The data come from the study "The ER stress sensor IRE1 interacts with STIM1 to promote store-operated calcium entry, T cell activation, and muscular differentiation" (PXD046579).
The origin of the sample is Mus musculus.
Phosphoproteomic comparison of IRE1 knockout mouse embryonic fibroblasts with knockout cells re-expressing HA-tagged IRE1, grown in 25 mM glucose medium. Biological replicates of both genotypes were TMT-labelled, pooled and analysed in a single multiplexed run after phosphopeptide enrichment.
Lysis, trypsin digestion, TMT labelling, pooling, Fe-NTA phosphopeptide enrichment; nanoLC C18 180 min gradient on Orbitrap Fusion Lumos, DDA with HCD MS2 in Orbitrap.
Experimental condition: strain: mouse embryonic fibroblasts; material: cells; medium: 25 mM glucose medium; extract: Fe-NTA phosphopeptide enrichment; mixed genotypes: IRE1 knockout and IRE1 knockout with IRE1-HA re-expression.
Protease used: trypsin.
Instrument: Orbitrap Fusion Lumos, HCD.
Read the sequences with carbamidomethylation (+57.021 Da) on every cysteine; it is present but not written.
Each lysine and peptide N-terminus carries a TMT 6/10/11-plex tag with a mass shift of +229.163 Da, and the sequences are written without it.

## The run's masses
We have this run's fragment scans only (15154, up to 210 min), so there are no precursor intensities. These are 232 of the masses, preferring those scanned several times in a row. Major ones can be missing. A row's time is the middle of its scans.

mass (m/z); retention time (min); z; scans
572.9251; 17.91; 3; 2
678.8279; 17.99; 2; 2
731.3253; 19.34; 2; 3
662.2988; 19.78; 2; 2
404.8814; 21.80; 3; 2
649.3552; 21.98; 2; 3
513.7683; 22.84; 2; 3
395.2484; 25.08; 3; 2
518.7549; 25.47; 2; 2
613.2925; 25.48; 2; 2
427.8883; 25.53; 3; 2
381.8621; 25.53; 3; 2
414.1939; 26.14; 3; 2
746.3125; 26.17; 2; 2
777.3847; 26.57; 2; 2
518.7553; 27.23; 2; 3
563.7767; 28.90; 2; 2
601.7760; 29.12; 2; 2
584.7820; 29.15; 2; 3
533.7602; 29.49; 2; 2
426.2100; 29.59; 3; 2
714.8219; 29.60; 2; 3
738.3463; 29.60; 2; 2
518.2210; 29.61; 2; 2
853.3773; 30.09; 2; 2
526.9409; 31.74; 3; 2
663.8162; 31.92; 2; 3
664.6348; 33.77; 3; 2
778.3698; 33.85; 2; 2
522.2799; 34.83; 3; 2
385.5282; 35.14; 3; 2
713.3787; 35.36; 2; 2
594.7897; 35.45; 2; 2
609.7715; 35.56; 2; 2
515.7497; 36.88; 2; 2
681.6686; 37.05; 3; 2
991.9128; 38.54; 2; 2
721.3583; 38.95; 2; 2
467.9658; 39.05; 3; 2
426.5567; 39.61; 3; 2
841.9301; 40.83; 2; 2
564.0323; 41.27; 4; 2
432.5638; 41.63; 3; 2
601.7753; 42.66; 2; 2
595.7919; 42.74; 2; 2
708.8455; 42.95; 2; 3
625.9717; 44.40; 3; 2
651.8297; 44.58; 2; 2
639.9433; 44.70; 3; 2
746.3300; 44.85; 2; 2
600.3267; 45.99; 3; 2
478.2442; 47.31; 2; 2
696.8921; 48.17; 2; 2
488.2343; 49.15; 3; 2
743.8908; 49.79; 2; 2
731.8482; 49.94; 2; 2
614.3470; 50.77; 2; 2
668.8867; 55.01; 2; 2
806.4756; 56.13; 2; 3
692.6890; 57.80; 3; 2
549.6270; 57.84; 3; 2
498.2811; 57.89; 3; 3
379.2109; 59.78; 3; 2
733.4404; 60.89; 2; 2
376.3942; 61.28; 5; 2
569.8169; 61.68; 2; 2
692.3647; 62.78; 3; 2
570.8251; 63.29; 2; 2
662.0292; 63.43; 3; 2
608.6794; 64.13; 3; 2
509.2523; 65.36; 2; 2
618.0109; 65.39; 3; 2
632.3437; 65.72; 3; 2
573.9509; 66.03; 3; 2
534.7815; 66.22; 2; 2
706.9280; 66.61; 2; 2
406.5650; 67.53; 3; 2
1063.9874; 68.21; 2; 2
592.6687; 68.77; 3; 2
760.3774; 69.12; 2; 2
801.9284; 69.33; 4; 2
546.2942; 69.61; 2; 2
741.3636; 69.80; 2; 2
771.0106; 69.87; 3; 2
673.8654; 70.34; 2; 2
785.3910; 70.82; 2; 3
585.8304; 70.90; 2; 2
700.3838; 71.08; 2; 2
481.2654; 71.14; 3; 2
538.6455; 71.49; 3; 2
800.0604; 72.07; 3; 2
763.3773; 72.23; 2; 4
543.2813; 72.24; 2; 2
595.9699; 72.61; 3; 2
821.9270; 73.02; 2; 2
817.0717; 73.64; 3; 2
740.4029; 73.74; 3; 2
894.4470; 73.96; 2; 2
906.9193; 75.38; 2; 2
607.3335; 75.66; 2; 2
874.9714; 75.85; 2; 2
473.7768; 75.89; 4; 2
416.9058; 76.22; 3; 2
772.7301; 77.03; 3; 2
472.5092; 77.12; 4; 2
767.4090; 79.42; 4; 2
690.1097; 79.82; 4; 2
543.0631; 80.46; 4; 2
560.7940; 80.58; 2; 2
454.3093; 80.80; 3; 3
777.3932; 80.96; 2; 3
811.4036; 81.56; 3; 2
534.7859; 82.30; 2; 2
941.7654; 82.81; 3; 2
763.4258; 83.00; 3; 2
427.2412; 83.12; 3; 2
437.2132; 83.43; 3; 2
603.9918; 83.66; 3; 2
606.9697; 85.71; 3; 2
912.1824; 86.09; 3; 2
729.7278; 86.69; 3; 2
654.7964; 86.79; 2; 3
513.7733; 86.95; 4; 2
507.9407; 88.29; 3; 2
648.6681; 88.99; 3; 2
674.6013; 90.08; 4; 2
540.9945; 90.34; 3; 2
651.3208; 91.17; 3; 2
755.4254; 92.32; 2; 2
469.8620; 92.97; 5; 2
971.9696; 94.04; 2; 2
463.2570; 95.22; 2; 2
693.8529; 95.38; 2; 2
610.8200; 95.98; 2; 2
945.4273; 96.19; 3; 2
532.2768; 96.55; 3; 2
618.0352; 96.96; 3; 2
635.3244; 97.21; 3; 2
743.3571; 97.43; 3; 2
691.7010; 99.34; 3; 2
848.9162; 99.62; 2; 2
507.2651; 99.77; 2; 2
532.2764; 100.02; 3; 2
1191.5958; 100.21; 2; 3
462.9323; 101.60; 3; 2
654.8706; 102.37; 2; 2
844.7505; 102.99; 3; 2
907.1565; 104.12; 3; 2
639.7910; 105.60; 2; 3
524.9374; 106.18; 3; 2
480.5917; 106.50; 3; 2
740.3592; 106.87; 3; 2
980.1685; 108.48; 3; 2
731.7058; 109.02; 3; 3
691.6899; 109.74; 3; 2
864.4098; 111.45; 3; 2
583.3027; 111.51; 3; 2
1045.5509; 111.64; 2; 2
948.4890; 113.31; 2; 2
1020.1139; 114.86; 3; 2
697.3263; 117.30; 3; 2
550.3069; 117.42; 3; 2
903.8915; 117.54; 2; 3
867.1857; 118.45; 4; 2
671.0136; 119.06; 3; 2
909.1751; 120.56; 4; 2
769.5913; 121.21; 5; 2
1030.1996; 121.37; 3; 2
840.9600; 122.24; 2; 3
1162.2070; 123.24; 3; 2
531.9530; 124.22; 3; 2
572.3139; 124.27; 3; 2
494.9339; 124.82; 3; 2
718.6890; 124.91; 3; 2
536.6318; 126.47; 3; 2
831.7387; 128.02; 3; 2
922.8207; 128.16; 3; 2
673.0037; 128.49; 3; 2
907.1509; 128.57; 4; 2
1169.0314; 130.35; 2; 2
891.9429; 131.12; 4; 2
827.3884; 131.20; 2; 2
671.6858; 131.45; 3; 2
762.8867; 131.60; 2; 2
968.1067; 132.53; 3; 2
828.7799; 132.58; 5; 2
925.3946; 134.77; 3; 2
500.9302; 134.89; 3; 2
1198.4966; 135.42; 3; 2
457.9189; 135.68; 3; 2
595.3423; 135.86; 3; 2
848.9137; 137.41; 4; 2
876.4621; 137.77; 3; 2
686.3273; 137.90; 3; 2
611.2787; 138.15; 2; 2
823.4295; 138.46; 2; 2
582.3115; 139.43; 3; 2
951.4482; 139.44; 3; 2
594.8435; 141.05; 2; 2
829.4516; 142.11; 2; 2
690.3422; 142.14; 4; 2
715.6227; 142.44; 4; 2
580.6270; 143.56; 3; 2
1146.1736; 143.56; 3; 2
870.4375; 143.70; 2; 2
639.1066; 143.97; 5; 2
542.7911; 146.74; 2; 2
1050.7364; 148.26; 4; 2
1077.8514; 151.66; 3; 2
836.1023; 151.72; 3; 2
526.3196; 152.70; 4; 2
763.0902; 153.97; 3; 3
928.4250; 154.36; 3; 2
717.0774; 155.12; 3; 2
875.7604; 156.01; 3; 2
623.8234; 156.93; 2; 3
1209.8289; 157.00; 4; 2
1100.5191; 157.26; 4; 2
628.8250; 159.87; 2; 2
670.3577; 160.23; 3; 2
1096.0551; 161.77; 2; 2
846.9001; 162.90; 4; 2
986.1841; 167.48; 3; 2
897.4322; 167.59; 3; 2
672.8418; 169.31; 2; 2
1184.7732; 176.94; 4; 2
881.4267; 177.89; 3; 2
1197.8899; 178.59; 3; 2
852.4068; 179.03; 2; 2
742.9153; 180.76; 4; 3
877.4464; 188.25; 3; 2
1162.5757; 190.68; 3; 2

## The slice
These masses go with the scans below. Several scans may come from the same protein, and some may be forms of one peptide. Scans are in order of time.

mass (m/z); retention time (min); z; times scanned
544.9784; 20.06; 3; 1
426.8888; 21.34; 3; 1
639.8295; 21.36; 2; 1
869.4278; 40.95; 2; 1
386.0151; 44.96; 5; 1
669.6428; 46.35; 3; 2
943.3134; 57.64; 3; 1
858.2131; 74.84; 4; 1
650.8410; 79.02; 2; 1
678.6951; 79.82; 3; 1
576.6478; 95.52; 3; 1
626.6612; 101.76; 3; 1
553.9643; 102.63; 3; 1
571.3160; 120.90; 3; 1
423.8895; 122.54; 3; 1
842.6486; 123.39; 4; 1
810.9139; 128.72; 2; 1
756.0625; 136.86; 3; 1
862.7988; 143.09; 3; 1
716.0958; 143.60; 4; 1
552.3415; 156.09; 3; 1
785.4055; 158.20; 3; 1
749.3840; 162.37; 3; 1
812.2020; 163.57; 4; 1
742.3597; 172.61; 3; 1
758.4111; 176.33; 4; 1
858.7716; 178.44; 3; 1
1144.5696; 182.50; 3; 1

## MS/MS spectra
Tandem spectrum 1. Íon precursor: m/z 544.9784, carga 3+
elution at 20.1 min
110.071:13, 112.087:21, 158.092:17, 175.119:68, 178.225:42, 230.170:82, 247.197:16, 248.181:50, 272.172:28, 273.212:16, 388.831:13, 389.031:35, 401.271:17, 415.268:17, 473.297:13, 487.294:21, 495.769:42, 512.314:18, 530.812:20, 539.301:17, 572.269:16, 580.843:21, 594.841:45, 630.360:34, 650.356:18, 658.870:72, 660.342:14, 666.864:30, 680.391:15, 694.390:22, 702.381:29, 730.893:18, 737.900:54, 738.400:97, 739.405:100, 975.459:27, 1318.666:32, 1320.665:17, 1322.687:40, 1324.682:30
Annotated peaks: 175.119 is y1 +R; 660.342 is y7; 975.459 is y11; 666.864 is y12++ +K; 415.268 is b4++; 487.294 is b6++ +GS; 530.812 is b7++ +S; 594.841 is b8++ +Q; 630.360 is b9++ +A; 658.870 is b10++ +G; 694.390 is b11++ +A; 158.092 is y1-NH3; 650.356 is b10-NH3++; 273.212 is a1; 539.301 is precursor-NH3+++; 112.087 is immonium R-NH3; 230.170 is cleaved tag
Leading candidate: AKGNGSSQAGAAR (high, 99%)

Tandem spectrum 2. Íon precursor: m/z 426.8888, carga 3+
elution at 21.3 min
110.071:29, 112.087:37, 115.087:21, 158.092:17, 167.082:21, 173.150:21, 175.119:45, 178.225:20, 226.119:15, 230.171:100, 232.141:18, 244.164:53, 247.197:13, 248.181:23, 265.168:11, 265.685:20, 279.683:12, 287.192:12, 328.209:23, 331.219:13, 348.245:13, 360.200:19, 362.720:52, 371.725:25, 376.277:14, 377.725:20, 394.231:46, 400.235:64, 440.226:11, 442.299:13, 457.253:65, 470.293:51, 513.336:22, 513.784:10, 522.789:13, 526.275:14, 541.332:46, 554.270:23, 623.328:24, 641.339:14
Annotated peaks: 175.119 is y1 +R; 232.141 is y2 +G; 360.200 is y3 +Q; 457.253 is y4 +P; 331.219 is b1 +T; 244.164 is b2++ +R; 279.683 is b3++ +A; 328.209 is b4++ +P; 158.092 is y1-NH3; 440.226 is y4-NH3; 526.275 is y5-H3PO4; 623.328 is y6-H3PO4; 470.293 is b2-NH3; 541.332 is b3-NH3; 362.720 is b5-H3PO4++; 394.231 is precursor-H3PO4+++; 226.119 is int PQ; 112.087 is immonium R-NH3; 230.171 is cleaved tag
Leading candidate: TRAPS[+79.9663]PQGR (high, 99%)

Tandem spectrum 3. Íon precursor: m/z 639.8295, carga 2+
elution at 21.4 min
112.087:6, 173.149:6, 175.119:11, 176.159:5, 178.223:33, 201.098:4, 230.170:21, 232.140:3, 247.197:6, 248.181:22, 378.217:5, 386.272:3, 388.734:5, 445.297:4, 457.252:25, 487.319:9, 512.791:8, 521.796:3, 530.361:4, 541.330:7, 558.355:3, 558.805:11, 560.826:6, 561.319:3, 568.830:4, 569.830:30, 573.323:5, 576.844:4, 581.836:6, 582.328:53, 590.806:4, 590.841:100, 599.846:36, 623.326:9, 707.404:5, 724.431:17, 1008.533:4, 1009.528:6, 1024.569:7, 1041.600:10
Same neutral mass as scan 2, in a different charge state and at about the same time. The peaks in common include scan 2's y1, y2 and y4.
Annotated peaks: 175.119 is y1 +R; 232.140 is y2 +G; 457.252 is y4 +PQ; 487.319 is b2 +TR; 558.355 is b3 +A; 623.326 is y6-H3PO4; 541.330 is b3-NH3; 724.431 is b5-H3PO4; 530.361 is a3; 590.841 is precursor-H3PO4++; 112.087 is immonium R-NH3; 230.170 is cleaved tag
Leading candidate: TRAPS[+79.9663]PQGR (high, 99%)

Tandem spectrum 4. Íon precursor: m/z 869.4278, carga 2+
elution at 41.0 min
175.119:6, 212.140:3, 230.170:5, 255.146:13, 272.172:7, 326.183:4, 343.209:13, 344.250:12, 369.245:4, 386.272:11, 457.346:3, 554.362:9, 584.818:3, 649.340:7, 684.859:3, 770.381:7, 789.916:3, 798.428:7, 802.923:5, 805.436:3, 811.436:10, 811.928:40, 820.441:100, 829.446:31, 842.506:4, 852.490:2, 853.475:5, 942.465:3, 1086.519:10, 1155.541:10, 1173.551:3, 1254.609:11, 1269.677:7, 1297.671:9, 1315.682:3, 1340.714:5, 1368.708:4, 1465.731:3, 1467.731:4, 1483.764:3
Annotated peaks: 175.119 is y1 +R; 272.172 is y2 +P; 343.209 is y3 +A; 770.381 is y7; 942.465 is y9 +AT; 1086.519 is y11 +GS; 386.272 is b1 +R; 255.146 is y2-NH3; 326.183 is y3-NH3; 1155.541 is y12-H3PO4; 1254.609 is y13-H3PO4; 554.362 is b3-H3PO4; 584.818 is b10-H3PO4++; 1297.671 is b11-H3PO4; 649.340 is b11-H3PO4++; 1368.708 is b12-H3PO4; 684.859 is b12-H3PO4++; 457.346 is a2; 820.441 is precursor-H3PO4++; 230.170 is cleaved tag
Leading candidate: RVS[+79.9663]GSATPNSEAPR (fairly high, 95%)

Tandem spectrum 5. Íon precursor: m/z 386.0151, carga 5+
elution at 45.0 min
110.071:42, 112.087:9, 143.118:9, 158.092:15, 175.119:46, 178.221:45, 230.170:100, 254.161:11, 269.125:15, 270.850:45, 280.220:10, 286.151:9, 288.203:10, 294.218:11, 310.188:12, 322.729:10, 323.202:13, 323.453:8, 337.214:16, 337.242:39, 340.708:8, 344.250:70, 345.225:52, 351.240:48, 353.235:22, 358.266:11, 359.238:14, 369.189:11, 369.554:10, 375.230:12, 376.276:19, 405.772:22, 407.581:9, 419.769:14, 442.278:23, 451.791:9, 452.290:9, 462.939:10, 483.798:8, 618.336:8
Annotated peaks: 175.119 is y1 +R; 288.203 is y2 +L; 345.225 is y3 +G; 442.278 is y4 +P; 294.218 is b1++ +K; 322.729 is b2++ +G; 351.240 is b3++ +G; 419.769 is b4++ +H; 375.230 is b6+++ +ER; 407.581 is b7+++ +P; 158.092 is y1-NH3; 110.071 is immonium H; 112.087 is immonium R-NH3; 230.170 is cleaved tag
Leading candidate: KGGHERPPS[+79.9663]PGLR (high, 99%)

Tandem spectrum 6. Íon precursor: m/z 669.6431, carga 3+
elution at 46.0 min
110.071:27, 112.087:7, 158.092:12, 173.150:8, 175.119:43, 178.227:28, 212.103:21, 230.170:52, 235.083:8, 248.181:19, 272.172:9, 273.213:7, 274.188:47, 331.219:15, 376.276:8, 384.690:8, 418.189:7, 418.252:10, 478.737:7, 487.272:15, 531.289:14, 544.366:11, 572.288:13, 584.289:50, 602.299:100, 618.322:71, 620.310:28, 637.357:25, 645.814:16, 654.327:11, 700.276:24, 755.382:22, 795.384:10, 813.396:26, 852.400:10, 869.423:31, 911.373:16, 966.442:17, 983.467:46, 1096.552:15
Annotated peaks: 175.119 is y1 +R; 274.188 is y2 +V; 531.289 is y4 +QE; 618.322 is y5 +S; 755.382 is y6 +H; 869.423 is y7 +N; 983.467 is y8 +N; 1096.552 is y9 +L; 654.327 is y11++ +PN; 331.219 is b1 +T; 418.252 is b2 +S; 700.276 is b4 +S[+79.9663]D; 911.373 is b6 +PN; 158.092 is y1-NH3; 852.400 is y7-NH3; 966.442 is y8-NH3; 645.814 is y11-NH3++; 487.272 is b3-H3PO4; 602.299 is b4-H3PO4; 813.396 is b6-H3PO4; 212.103 is int PN; 110.071 is immonium H; 112.087 is immonium R-NH3; 230.170 is cleaved tag
Leading candidate: TSS[+79.9663]DPNLNNHSQEVR (fairly high, 95%)

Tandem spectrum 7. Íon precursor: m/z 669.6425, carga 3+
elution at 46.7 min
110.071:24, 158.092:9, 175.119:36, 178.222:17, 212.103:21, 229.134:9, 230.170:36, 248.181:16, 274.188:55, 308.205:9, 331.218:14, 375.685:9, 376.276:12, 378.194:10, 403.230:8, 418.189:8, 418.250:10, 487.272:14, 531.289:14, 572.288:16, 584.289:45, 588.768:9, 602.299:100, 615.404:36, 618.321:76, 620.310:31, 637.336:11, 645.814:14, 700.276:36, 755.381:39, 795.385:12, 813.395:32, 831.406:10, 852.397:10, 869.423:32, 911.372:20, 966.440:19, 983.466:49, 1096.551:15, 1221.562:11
The same precursor as scan 6. Recurring here: scan 6's y1, y2, y4, y5, y6, y7, y8 and y9.
Annotated peaks: 175.119 is y1 +R; 274.188 is y2 +V; 403.230 is y3 +E; 531.289 is y4 +Q; 618.321 is y5 +S; 755.381 is y6 +H; 378.194 is y6++; 869.423 is y7 +N; 983.466 is y8 +N; 1096.551 is y9 +L; 331.218 is b1 +T; 418.250 is b2 +S; 700.276 is b4 +S[+79.9663]D; 911.372 is b6 +PN; 158.092 is y1-NH3; 852.397 is y7-NH3; 966.440 is y8-NH3; 645.814 is y11-NH3++; 487.272 is b3-H3PO4; 602.299 is b4-H3PO4; 813.395 is b6-H3PO4; 212.103 is int PN; 110.071 is immonium H; 230.170 is cleaved tag
Leading candidate: TSS[+79.9663]DPNLNNHSQEVR (fairly high, 95%)

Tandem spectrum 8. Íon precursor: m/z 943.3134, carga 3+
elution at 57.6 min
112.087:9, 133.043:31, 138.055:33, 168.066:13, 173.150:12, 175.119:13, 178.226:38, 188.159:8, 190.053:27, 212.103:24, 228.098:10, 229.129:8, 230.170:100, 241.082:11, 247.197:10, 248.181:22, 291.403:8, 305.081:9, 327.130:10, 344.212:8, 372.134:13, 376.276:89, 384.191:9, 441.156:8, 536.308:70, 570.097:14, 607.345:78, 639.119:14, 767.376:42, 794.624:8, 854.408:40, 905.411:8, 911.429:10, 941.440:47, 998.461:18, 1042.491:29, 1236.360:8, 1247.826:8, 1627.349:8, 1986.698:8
Annotated peaks: none made
Leading candidate: unassigned

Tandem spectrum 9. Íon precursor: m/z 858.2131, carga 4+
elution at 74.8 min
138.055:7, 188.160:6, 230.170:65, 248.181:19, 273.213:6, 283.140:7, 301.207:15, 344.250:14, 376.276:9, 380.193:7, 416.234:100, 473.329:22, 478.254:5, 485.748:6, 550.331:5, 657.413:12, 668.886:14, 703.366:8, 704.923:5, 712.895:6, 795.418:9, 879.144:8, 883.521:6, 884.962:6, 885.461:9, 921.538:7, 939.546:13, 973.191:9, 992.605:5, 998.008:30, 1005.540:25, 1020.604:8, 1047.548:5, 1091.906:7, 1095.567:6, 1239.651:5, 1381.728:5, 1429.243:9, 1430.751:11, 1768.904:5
Annotated peaks: 376.276 is y1 +K; 473.329 is y2 +P; 657.413 is y4 +PS; 939.546 is y7 +PGQ; 712.895 is y12++; 1768.904 is y15 +SQE; 884.962 is y15++; 998.008 is y17++ +PE; 1047.548 is y18++ +V; 879.144 is y21+++ +PSK; 973.191 is y24+++ +PGQ; 1005.540 is y25+++ +P; 301.207 is b1 +A; 416.234 is b2 +D; 795.418 is b6; 668.886 is b9++ +PSK; 921.538 is y7-H2O; 1095.567 is b18-NH3++; 273.213 is a1; 283.140 is int PGQ; 380.193 is int PPGQ; 230.170 is cleaved tag; 885.461 is y15++ isotope
Leading candidate: ADPPGQPSKVPESQEGSGQRPGQPSPK (fairly high, 90%)

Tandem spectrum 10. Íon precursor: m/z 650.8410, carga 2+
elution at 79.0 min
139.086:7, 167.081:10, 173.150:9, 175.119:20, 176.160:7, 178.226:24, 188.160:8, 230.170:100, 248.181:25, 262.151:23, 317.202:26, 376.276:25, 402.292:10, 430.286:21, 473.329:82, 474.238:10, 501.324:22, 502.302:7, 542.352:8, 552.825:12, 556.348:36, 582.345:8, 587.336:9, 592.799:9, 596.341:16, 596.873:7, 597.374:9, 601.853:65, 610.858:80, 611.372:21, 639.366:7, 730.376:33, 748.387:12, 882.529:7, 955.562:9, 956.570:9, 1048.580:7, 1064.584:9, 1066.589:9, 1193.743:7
Annotated peaks: 376.276 is y1 +K; 473.329 is y2 +P; 317.202 is b1 +S; 430.286 is b2 +I; 501.324 is b3 +A; 542.352 is y3-H3PO4; 730.376 is b5-H3PO4; 402.292 is a2; 601.853 is precursor-H3PO4++; 230.170 is cleaved tag
Leading candidate: SIACS[+79.9663]PK (high, 99%)

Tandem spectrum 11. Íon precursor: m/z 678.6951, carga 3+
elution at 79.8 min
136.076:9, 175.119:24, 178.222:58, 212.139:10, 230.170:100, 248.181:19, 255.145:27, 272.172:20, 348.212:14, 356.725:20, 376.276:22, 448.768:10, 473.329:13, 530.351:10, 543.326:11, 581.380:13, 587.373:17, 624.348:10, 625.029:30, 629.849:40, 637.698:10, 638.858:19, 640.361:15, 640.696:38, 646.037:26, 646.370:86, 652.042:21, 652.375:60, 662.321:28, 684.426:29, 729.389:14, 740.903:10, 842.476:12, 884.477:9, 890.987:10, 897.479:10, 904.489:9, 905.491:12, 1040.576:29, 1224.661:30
Annotated peaks: 175.119 is y1 +R; 272.172 is y2 +P; 543.326 is y5 +SLA; 729.389 is y7 +GE; 842.476 is y8 +L; 1040.576 is y10 +PT; 1224.661 is y12 +PS; 255.145 is y2-NH3; 356.725 is b4-H3PO4++; 448.768 is b6-H3PO4++; 740.903 is b12-H3PO4++; 646.037 is precursor-H3PO4+++; 230.170 is cleaved tag
Leading candidate: RTRS[+79.9663]PSPTLGESLAPR (fairly high, 95%)

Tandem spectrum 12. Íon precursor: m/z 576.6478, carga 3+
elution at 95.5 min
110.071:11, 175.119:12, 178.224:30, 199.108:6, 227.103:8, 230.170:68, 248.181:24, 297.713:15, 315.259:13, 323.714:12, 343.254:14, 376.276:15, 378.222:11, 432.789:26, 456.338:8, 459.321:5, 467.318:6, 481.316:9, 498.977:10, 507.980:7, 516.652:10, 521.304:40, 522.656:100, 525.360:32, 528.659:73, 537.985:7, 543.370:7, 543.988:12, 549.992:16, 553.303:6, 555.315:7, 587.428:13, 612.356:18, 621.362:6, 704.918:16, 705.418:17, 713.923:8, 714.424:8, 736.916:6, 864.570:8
Annotated peaks: 175.119 is y1 +R; 323.714 is y3++ +NK; 553.303 is y7++; 343.254 is b1 +I; 456.338 is b2 +L; 521.304 is y7-CH4SO++; 525.360 is b3-H3PO4; 315.259 is a1; 543.988 is precursor-H3PO4+++; 555.315 is precursor-CH4SO+++; 230.170 is cleaved tag
Leading candidate: ILS[+79.9663]PNM[+15.9949]TNKR (medium, 70%) or ILSPNM[+15.9949]T[+79.9663]NKR (very low, 10%)
Too few site-determining ions to place the modification firmly.

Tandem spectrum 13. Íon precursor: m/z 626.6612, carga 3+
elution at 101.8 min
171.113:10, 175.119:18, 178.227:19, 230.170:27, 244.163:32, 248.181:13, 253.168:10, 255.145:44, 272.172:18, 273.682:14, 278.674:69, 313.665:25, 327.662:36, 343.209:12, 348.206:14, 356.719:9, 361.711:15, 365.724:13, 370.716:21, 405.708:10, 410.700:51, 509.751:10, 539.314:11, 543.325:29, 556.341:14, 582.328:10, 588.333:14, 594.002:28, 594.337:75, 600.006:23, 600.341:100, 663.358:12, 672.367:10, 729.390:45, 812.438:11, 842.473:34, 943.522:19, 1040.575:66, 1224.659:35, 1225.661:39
Against scan 11, this peptide measures about 156.10 Da lighter. Shared peaks include that scan's y1, y2, y5, y7, y8, y10 and y12.
Annotated peaks: 175.119 is y1 +R; 272.172 is y2 +P; 343.209 is y3 +A; 543.325 is y5 +SL; 672.367 is y6 +E; 729.390 is y7 +G; 842.473 is y8 +L; 943.522 is y9 +T; 1040.575 is y10 +P; 1224.659 is y12 +PS; 244.163 is b2++ +TR; 327.662 is b3++ +S[+79.9663]; 255.145 is y2-NH3; 556.341 is b3-H3PO4; 278.674 is b3-H3PO4++; 370.716 is b5-H3PO4++; 410.700 is b5-H2O++; 509.751 is b7-H2O++; 594.002 is precursor-H3PO4+++; 171.113 is int LG; 230.170 is cleaved tag; 1225.661 is y12 isotope
Leading candidate: TRS[+79.9663]PSPTLGESLAPR (high, 99%)

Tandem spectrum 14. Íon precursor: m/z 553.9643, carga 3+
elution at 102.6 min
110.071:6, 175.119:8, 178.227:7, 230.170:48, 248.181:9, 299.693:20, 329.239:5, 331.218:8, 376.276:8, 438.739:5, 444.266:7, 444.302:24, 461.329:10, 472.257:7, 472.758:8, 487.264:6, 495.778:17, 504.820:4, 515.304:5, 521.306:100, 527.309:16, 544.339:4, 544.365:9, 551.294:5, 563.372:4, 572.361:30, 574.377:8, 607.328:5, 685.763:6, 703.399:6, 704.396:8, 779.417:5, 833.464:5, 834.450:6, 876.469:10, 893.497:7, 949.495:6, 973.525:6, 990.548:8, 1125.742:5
Annotated peaks: 175.119 is y1 +R; 299.693 is y5++; 331.218 is b1 +T; 444.302 is b2 +L; 572.361 is b3 +Q; 893.497 is y8-H3PO4; 990.548 is y9-H3PO4; 495.778 is y9-H3PO4++; 544.365 is a3; 521.306 is precursor-H3PO4+++; 230.170 is cleaved tag
Leading candidate: TLQPPES[+79.9663]PRLGR (high, 99%)

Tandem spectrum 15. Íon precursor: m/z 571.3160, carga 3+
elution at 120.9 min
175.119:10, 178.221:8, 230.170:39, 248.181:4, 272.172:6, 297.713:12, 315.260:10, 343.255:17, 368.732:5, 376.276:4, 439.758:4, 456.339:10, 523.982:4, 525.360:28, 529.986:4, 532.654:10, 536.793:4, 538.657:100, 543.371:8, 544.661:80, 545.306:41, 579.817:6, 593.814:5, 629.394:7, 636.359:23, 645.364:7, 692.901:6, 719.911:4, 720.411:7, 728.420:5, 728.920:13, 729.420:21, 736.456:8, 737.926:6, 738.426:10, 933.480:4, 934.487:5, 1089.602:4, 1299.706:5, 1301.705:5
Annotated peaks: 175.119 is y1 +R; 439.758 is y5++; 1089.602 is y7 +PN; 545.306 is y7++; 343.255 is b1 +I; 456.339 is b2 +L; 629.394 is y3-NH3; 536.793 is y7-NH3++; 579.817 is y8-H3PO4++; 636.359 is y9-H3PO4++; 525.360 is b3-H3PO4; 736.456 is b5-H3PO4; 315.260 is a1; 538.657 is precursor-H3PO4+++; 230.170 is cleaved tag
Leading candidate: ILS[+79.9663]PNMTNKR (high, 99%)

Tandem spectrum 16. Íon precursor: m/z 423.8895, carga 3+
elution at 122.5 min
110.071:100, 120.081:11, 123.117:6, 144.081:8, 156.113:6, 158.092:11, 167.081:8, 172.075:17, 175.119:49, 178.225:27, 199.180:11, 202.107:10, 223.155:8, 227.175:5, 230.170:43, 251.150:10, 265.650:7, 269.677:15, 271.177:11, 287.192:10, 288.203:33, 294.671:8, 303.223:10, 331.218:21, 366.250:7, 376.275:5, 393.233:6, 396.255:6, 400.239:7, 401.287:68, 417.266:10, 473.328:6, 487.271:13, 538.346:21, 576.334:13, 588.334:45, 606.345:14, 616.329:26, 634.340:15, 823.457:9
Annotated peaks: 175.119 is y1 +R; 288.203 is y2 +L; 401.287 is y3 +L; 538.346 is y4 +H; 269.677 is y4++; 331.218 is b1 +T; 158.092 is y1-NH3; 271.177 is y2-NH3; 400.239 is b2-H3PO4; 487.271 is b3-H3PO4; 634.340 is b4-H3PO4; 303.223 is a1; 199.180 is int LL-CO; 223.155 is int HL-CO; 227.175 is int LL; 251.150 is int HL; 110.071 is immonium H; 120.081 is immonium F; 230.170 is cleaved tag
Leading candidate: TS[+79.9663]SFHLLR (low, 60%) or TSS[+79.9663]FHLLR (very low, 35%)
Too few site-determining ions to place the modification firmly.

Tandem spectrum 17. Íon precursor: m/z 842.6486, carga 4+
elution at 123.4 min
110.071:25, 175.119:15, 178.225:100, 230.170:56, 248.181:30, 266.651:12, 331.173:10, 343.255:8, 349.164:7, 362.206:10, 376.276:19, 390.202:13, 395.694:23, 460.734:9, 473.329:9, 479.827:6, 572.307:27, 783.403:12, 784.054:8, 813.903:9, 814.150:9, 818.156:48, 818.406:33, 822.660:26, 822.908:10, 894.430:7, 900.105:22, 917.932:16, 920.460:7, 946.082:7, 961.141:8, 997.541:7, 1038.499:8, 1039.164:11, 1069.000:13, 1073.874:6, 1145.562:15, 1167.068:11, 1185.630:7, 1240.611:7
Annotated peaks: 175.119 is y1 +R; 266.651 is y4++ +RNS; 331.173 is y5++ +E; 395.694 is y6++ +E; 917.932 is y15++; 784.054 is y19+++; 900.105 is y23+++; 390.202 is b1 +C; 1069.000 is y17-NH3++; 1167.068 is y19-NH3++; 572.307 is b3-H3PO4; 783.403 is b6-H3PO4; 920.460 is b7-H3PO4; 460.734 is b7-H3PO4++; 1240.611 is b20-H3PO4++; 362.206 is a1; 818.156 is precursor-H3PO4++++; 349.164 is int PGGH; 110.071 is immonium H; 230.170 is cleaved tag; 818.406 is precursor-H3PO4++++ isotope
Leading candidate: CLS[+79.9663]PGGHPVYRPAYLLENEDEERNSR (fairly high, 90%)

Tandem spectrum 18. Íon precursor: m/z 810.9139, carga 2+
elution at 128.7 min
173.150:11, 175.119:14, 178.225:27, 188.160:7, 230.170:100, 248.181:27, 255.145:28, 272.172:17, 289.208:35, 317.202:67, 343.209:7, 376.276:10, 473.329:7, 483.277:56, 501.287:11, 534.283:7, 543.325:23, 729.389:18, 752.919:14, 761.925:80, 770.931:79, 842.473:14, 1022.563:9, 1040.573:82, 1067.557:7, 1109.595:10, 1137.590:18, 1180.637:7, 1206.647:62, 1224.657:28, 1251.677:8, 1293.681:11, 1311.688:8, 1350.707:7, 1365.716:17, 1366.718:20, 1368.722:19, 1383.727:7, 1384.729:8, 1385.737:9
Relative to scan 13, the neutral mass is about 257.15 Da lighter. The peaks in common include that scan's y1, y2, y3, y5, y7, y8 and y10.
Annotated peaks: 175.119 is y1 +R; 272.172 is y2 +P; 343.209 is y3 +A; 543.325 is y5 +SL; 729.389 is y7 +GE; 842.473 is y8 +L; 1040.573 is y10 +PT; 317.202 is b1 +S; 255.145 is y2-NH3; 1022.563 is y10-H2O; 1109.595 is y11-H3PO4; 1206.647 is y12-H3PO4; 483.277 is b3-H3PO4; 1067.557 is b9-H3PO4; 1180.637 is b10-H3PO4; 1251.677 is b11-H3PO4; 289.208 is a1; 761.925 is precursor-H3PO4++; 230.170 is cleaved tag
Leading candidate: SPS[+79.9663]PTLGESLAPR (fairly high, 95%)

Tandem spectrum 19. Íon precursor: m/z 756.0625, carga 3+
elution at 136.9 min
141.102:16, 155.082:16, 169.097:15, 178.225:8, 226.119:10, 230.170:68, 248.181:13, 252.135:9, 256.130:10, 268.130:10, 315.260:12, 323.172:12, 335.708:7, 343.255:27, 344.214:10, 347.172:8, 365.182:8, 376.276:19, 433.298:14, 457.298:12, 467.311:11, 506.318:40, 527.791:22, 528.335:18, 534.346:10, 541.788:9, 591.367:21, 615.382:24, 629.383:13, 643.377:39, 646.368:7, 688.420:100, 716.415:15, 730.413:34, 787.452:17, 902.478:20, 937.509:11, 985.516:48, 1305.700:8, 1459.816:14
Annotated peaks: 376.276 is y1 +K; 433.298 is y2 +G; 534.346 is y3 +T; 591.367 is y4 +G; 688.420 is y5 +P; 344.214 is b1 +N; 457.298 is b2 +L; 528.335 is b3 +A; 629.383 is b4 +T; 716.415 is b5 +S; 787.452 is b6 +A; 902.478 is b7 +D; 335.708 is y5-H2O++; 985.516 is b8-H3PO4; 155.082 is int PG; 256.130 is int PGT; 230.170 is cleaved tag
Leading candidate: NLATSADT[+79.9663]PPSTIPGTGK (fairly high, 95%)

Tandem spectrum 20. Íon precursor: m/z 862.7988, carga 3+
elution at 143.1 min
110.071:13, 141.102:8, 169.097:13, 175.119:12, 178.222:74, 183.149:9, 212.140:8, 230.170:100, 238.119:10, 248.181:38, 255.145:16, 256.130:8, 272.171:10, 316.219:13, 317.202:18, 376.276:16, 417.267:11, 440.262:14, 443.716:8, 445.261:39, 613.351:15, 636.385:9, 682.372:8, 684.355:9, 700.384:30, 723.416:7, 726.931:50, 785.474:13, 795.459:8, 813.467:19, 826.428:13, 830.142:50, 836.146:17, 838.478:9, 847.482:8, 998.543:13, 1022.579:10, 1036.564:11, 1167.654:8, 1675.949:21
Annotated peaks: 175.119 is y1 +R; 272.171 is y2 +P; 440.262 is y4 +PA; 636.385 is y6 +PV; 723.416 is y7 +S; 998.543 is y9 +FQ; 726.931 is y11++ +PK; 317.202 is b1 +S; 445.261 is b2 +Q; 613.351 is b4 +PA; 700.384 is b5 +S; 813.467 is b6 +I; 255.145 is y2-NH3; 1675.949 is y14-H3PO4; 838.478 is y14-H3PO4++; 1022.579 is y18-H3PO4++; 682.372 is b5-H2O; 795.459 is b6-H2O; 1036.564 is b9-H3PO4; 417.267 is a2; 785.474 is a6; 830.142 is precursor-H3PO4+++; 141.102 is int PA-CO; 169.097 is int PA; 238.119 is int PAS-H2O; 256.130 is int PAS; 230.170 is cleaved tag
Leading candidate: SQPASIPGS[+79.9663]PKFQSPVPAPR (high, 99%)

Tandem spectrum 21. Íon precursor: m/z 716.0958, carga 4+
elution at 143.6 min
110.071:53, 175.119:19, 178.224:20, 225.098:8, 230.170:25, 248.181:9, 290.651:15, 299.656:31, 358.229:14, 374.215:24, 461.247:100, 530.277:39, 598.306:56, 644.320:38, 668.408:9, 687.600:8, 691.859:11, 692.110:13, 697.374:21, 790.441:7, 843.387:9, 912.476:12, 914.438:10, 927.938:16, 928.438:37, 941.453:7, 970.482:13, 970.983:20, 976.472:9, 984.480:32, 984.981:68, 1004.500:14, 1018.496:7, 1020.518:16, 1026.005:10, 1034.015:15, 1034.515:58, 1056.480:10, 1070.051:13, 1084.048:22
Annotated peaks: 175.119 is y1 +R; 374.215 is y4 +GAA; 461.247 is y5 +S; 598.306 is y6 +H; 299.656 is y6++; 697.374 is y7 +V; 358.229 is b1 +Q; 530.277 is b3 +GD; 644.320 is b4 +N; 290.651 is y6-H2O++; 941.453 is b7-H3PO4; 1056.480 is b8-H3PO4; 927.938 is b15-H3PO4++; 984.480 is b16-H3PO4++; 1034.015 is b17-H3PO4++; 225.098 is int HS; 110.071 is immonium H; 230.170 is cleaved tag; 984.981 is b16-H3PO4++ isotope
Leading candidate: QGDNIS[+79.9663]DDEDEVRVALVVHSGAAR (high, 99%)

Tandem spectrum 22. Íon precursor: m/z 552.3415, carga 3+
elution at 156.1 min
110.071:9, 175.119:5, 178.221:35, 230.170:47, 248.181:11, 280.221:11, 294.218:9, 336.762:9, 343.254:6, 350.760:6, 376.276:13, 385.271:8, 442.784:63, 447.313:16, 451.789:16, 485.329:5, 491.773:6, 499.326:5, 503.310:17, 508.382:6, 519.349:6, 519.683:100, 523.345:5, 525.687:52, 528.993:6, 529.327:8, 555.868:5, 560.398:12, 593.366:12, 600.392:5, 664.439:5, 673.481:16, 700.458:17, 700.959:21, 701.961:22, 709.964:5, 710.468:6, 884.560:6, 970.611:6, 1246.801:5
Annotated peaks: 376.276 is y1 +K; 447.313 is y2 +A; 560.398 is y3 +L; 673.481 is y4 +I; 294.218 is b1++ +K; 350.760 is b2++ +I; 491.773 is b4++ +S[+79.9663]D; 970.611 is y7-H3PO4; 385.271 is b3-H3PO4++; 884.560 is b4-H3PO4; 442.784 is b4-H3PO4++; 499.326 is b5-H3PO4++; 555.868 is b6-H3PO4++; 519.683 is precursor-H3PO4+++; 230.170 is cleaved tag
Leading candidate: KIS[+79.9663]DILAK (high, 99%)

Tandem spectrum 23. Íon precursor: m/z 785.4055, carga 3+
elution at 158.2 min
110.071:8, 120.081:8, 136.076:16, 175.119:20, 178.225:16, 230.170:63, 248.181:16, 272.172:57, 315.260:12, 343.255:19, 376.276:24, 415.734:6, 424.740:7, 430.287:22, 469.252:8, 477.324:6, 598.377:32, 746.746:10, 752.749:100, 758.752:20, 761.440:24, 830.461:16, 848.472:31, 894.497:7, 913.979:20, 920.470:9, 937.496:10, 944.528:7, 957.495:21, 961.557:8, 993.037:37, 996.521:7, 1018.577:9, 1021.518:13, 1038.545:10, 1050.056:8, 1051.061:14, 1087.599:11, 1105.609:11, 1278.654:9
Annotated peaks: 175.119 is y1 +R; 272.172 is y2 +P; 343.255 is b1 +L; 430.287 is b2 +S; 598.377 is b4 +PA; 761.440 is b5 +Y; 848.472 is b6 +S; 961.557 is b7 +L; 1018.577 is b8 +G; 1105.609 is b9 +S; 894.497 is b16++; 469.252 is y4-H3PO4; 937.496 is y9-H3PO4; 1038.545 is y10-H3PO4; 913.979 is y18-H3PO4++; 957.495 is y19-H3PO4++; 830.461 is b6-H2O; 1087.599 is b9-H2O; 993.037 is b18-H3PO4++; 315.260 is a1; 752.749 is precursor-H3PO4+++; 136.076 is immonium Y; 230.170 is cleaved tag
Leading candidate: LSPAYSLGSLTGASPRQS[+79.9663]PR (fairly high, 95%)

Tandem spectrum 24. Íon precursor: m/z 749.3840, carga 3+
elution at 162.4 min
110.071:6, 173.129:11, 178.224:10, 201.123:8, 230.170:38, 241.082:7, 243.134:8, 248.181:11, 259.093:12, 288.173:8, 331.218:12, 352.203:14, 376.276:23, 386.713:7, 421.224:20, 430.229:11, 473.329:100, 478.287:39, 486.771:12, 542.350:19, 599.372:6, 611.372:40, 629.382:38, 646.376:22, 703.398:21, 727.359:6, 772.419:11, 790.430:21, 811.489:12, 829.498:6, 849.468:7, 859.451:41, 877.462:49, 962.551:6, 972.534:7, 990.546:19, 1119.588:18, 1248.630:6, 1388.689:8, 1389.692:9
Annotated peaks: 376.276 is y1 +K; 473.329 is y2 +P; 727.359 is y4 +SS[+79.9663]; 331.218 is b1 +T; 478.287 is b2 +F; 646.376 is b4 +PA; 703.398 is b5 +G; 790.430 is b6 +S; 877.462 is b7 +S; 990.546 is b8 +L; 1119.588 is b9 +E; 1248.630 is b10 +E; 542.350 is y3-H3PO4; 629.382 is y4-H3PO4; 829.498 is y6-H3PO4; 772.419 is b6-H2O; 859.451 is b7-H2O; 972.534 is b8-H2O; 1388.689 is b12-H2O; 849.468 is a7; 962.551 is a8; 173.129 is int SL-CO; 201.123 is int SL; 241.082 is int EE-H2O; 243.134 is int LE; 259.093 is int EE; 230.170 is cleaved tag; 1389.692 is b12-H2O isotope
Leading candidate: TFPAGSSLEEASLSS[+79.9663]PK (fairly high, 95%)

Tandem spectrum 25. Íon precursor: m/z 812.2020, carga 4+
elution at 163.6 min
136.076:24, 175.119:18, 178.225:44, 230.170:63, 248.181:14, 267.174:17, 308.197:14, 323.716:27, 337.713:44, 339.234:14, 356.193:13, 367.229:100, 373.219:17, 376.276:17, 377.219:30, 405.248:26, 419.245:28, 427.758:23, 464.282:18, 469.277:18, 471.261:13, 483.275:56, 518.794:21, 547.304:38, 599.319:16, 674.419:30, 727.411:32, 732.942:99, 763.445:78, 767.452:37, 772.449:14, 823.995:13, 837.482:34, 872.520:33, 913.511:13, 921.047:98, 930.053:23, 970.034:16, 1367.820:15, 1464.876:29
Annotated peaks: 175.119 is y1 +R; 373.219 is y3 +PT; 727.411 is y7; 913.511 is y9 +SV; 1367.820 is y11 +PK; 1464.876 is y12 +P; 732.942 is y12++; 970.034 is y16++; 367.229 is b1 +H; 464.282 is b2 +P; 674.419 is b4 +PL; 337.713 is b4++; 837.482 is b5 +Y; 419.245 is b5++; 483.275 is b6++ +Q; 518.794 is b7++ +A; 547.304 is b8++ +G; 356.193 is y3-NH3; 767.452 is y13-H3PO4++; 823.995 is y14-H3PO4++; 872.520 is y15-H3PO4++; 921.047 is y16-H3PO4++; 339.234 is a1; 308.197 is int PPL; 471.261 is int PPLY; 599.319 is int PPLYQ; 136.076 is immonium Y; 230.170 is cleaved tag
Leading candidate: HPPLYQAGLTPPLS[+79.9663]PPKSVPASVPTR (high, 99%)

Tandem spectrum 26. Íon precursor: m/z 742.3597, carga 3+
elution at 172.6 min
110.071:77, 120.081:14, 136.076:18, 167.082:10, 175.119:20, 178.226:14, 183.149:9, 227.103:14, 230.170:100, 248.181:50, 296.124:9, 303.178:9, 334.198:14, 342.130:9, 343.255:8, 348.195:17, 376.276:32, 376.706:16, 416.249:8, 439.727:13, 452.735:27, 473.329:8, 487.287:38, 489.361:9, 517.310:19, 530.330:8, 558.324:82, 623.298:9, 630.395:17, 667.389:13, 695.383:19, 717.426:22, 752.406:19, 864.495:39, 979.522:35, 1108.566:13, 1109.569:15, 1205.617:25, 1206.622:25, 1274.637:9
Annotated peaks: 175.119 is y1 +R; 303.178 is y3 +GA; 517.310 is y5 +TL; 630.395 is y6 +L; 717.426 is y7 +S; 864.495 is y8 +F; 979.522 is y9 +D; 1108.566 is y10 +E; 1205.617 is y11 +P; 416.249 is b1 +W; 487.287 is b2 +A; 558.324 is b3 +A; 695.383 is b4 +H; 348.195 is b4++; 752.406 is b5 +G; 376.706 is b5++; 1274.637 is y12-H3PO4; 530.330 is a3; 667.389 is a4; 227.103 is int PE; 342.130 is int PED; 110.071 is immonium H; 120.081 is immonium F; 230.170 is cleaved tag; 1109.569 is y10 isotope; 1206.622 is y11 isotope
Leading candidate: WAAHGTS[+79.9663]PEDFSLTLGAR (fairly high, 95%) or WAAHGT[+79.9663]SPEDFSLTLGAR (very low, 5%)
Too few site-determining ions to place the modification firmly.

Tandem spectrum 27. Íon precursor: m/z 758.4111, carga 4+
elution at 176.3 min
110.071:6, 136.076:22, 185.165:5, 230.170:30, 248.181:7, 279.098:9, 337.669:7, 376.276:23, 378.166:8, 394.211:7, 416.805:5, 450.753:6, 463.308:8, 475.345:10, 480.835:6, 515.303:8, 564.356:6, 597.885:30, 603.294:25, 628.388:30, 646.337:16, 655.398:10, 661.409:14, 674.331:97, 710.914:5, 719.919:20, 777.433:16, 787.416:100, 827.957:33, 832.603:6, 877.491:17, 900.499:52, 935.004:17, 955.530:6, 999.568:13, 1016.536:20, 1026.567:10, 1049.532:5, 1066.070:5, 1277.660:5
Annotated peaks: 376.276 is y1 +K; 475.345 is y2 +V; 832.603 is y3 +K; 416.805 is y3++; 480.835 is y4++ +Q; 597.885 is y6++ +SF; 655.398 is y7++ +D; 719.919 is y8++ +E; 777.433 is y9++ +D; 827.957 is y10++ +T; 877.491 is y11++ +V; 935.004 is y12++ +D; 1016.536 is y13++ +Y; 1066.070 is y14++ +V; 603.294 is b4; 674.331 is b5 +A; 787.416 is b6 +I; 900.499 is b7 +L; 999.568 is b8 +V; 1277.660 is b10 +YD; 710.914 is y8-H2O++; 646.337 is a5; 279.098 is int YD; 378.166 is int VYD; 136.076 is immonium Y; 230.170 is cleaved tag
Leading candidate: DSNGAILVYDVTDEDSFQKVK (high, 99%)

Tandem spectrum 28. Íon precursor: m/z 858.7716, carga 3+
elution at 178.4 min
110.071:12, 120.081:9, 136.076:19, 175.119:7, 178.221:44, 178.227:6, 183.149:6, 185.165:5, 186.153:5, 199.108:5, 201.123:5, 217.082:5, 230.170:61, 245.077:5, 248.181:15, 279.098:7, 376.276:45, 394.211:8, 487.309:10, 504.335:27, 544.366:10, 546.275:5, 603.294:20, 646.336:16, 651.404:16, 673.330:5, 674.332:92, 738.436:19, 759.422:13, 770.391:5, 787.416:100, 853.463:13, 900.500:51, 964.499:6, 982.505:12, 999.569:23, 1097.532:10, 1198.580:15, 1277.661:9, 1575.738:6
Against scan 27, this peptide measures about 456.32 Da lighter. The peaks in common include that scan's b4, b5, b6, b7, b8, b10 and y1.
Annotated peaks: 376.276 is y1 +K; 504.335 is y2 +Q; 651.404 is y3 +F; 738.436 is y4 +S; 853.463 is y5 +D; 982.505 is y6 +E; 1097.532 is y7 +D; 1198.580 is y8 +T; 1575.738 is y11 +YDV; 546.275 is b3 +DSN; 603.294 is b4 +G; 674.332 is b5 +A; 787.416 is b6 +I; 900.500 is b7 +L; 999.569 is b8 +V; 1277.661 is b10 +YD; 487.309 is y2-NH3; 964.499 is y6-H2O; 770.391 is b6-NH3; 646.336 is a5; 759.422 is a6; 201.123 is int VT; 217.082 is int TD; 245.077 is int DE; 279.098 is int YD; 120.081 is immonium F; 136.076 is immonium Y; 230.170 is cleaved tag
Leading candidate: DSNGAILVYDVTDEDSFQK (high, 99%)

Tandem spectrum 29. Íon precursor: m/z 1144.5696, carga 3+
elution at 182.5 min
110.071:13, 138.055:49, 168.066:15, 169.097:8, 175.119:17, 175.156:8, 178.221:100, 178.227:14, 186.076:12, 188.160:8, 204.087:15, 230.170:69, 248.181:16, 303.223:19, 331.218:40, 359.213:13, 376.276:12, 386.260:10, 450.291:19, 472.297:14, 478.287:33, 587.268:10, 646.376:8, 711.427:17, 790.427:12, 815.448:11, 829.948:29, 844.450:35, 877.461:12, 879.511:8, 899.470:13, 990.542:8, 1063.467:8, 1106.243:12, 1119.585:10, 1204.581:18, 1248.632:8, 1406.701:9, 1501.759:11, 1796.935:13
Against scan 24, this peptide measures about 1185.56 Da heavier. Recurring here: scan 24's b1, b2, b4, b6, b7, b8, b9 and b10.
Annotated peaks: 175.119 is y1 +R; 844.450 is y6; 1204.581 is y10; 829.948 is y12++ +PK; 331.218 is b1 +T; 478.287 is b2 +F; 646.376 is b4 +PA; 790.427 is b6 +GS; 877.461 is b7 +S; 990.542 is b8 +L; 1119.585 is b9 +E; 1248.632 is b10 +E; 1406.701 is b12 +AS; 303.223 is a1; 450.291 is a2; 815.448 is int PKGSSE; 230.170 is cleaved tag
Leading candidate: TFPAGSSLEEASLSS[+79.9663]PKGSSEPCWLIR (medium, 80%) or TFPAGSSLEEASLS[+79.9663]SPKGSSEPCWLIR (very low, 15%)
Too few site-determining ions to place the modification firmly.

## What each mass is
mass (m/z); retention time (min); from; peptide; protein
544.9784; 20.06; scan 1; AKGNGSSQAGAAR; Rab21
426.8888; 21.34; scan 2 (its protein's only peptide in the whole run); TRAPS[+79.9663]PQGR; Mindy1 (rests on one peptide)
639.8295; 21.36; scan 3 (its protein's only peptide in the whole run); TRAPS[+79.9663]PQGR; Mindy1 (rests on one peptide)
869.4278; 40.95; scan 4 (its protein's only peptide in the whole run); RVS[+79.9663]GSATPNSEAPR; Ddx51 (rests on one peptide)
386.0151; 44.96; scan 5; KGGHERPPS[+79.9663]PGLR; Phldb1
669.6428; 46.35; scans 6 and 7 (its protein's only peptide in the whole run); TSS[+79.9663]DPNLNNHSQEVR; Mtmr4 (rests on one peptide)
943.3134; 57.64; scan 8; unassigned; -
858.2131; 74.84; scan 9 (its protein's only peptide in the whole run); ADPPGQPSKVPESQEGSGQRPGQPSPK; Znf629 (rests on one peptide)
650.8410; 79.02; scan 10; SIACS[+79.9663]PK; Smg1
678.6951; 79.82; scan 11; RTRS[+79.9663]PSPTLGESLAPR; Phldb1
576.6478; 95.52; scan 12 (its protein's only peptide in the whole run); ILS[+79.9663]PNM[+15.9949]TNKR (uncertain); Tacc3, if the peptide is right (rests on one peptide)
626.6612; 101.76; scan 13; TRS[+79.9663]PSPTLGESLAPR; Phldb1
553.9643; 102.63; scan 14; TLQPPES[+79.9663]PRLGR; Phldb1
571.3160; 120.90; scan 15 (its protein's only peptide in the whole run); ILS[+79.9663]PNMTNKR; Tacc3 (rests on one peptide)
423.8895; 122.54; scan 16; TS[+79.9663]SFHLLR (site uncertain); Prr12
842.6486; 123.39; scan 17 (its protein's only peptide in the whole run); CLS[+79.9663]PGGHPVYRPAYLLENEDEERNSR; Flad1 (rests on one peptide)
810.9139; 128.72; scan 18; SPS[+79.9663]PTLGESLAPR; Phldb1
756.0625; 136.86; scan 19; NLATSADT[+79.9663]PPSTIPGTGK; Smg1
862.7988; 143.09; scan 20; SQPASIPGS[+79.9663]PKFQSPVPAPR; Phldb1
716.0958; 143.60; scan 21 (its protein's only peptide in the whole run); QGDNIS[+79.9663]DDEDEVRVALVVHSGAAR; Stx4 (rests on one peptide)
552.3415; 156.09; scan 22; KIS[+79.9663]DILAK; Cmss1
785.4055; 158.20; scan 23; LSPAYSLGSLTGASPRQS[+79.9663]PR; Phldb1
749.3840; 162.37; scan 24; TFPAGSSLEEASLSS[+79.9663]PK; Heatr6
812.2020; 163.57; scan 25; HPPLYQAGLTPPLS[+79.9663]PPKSVPASVPTR; Prr12
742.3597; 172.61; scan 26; WAAHGTS[+79.9663]PEDFSLTLGAR (site uncertain); Phldb1
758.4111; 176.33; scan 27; DSNGAILVYDVTDEDSFQKVK; Rab21
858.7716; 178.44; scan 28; DSNGAILVYDVTDEDSFQK; Rab21
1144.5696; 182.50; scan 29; TFPAGSSLEEASLSS[+79.9663]PKGSSEPCWLIR (site uncertain); Heatr6

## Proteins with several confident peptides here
- Scans 1, 27 and 28: 3 peptides of Ras-related protein Rab-21 (Rab21, P35282). These scans cover residues 89-109 and 188-200 of its 222 residues.
- Scans 5, 11, 13, 14, 18, 20, 23 and 26: 8 peptides of Pleckstrin homology-like domain family B member 1 (Phldb1, Q6PDH0). These scans cover residues 317-329, 374-393, 439-450, 497-514, 517-532 and 540-559 of its 1371 residues.
- Scans 10 and 19: 2 peptides of Serine/threonine-protein kinase SMG1 (Smg1, Q8BKX6). These scans cover residues 3563-3587 of its 3658 residues.
- Scans 16 and 25: 2 peptides of Proline-rich protein 12 (Prr12, E9PYL2). These scans cover residues 1068-1075 and 1286-1311 of its 2035 residues.
- Scans 24 and 29: 2 peptides of HEAT repeat-containing protein 6 (Heatr6, Q6P1G0). These scans cover residues 632-658 of its 1184 residues.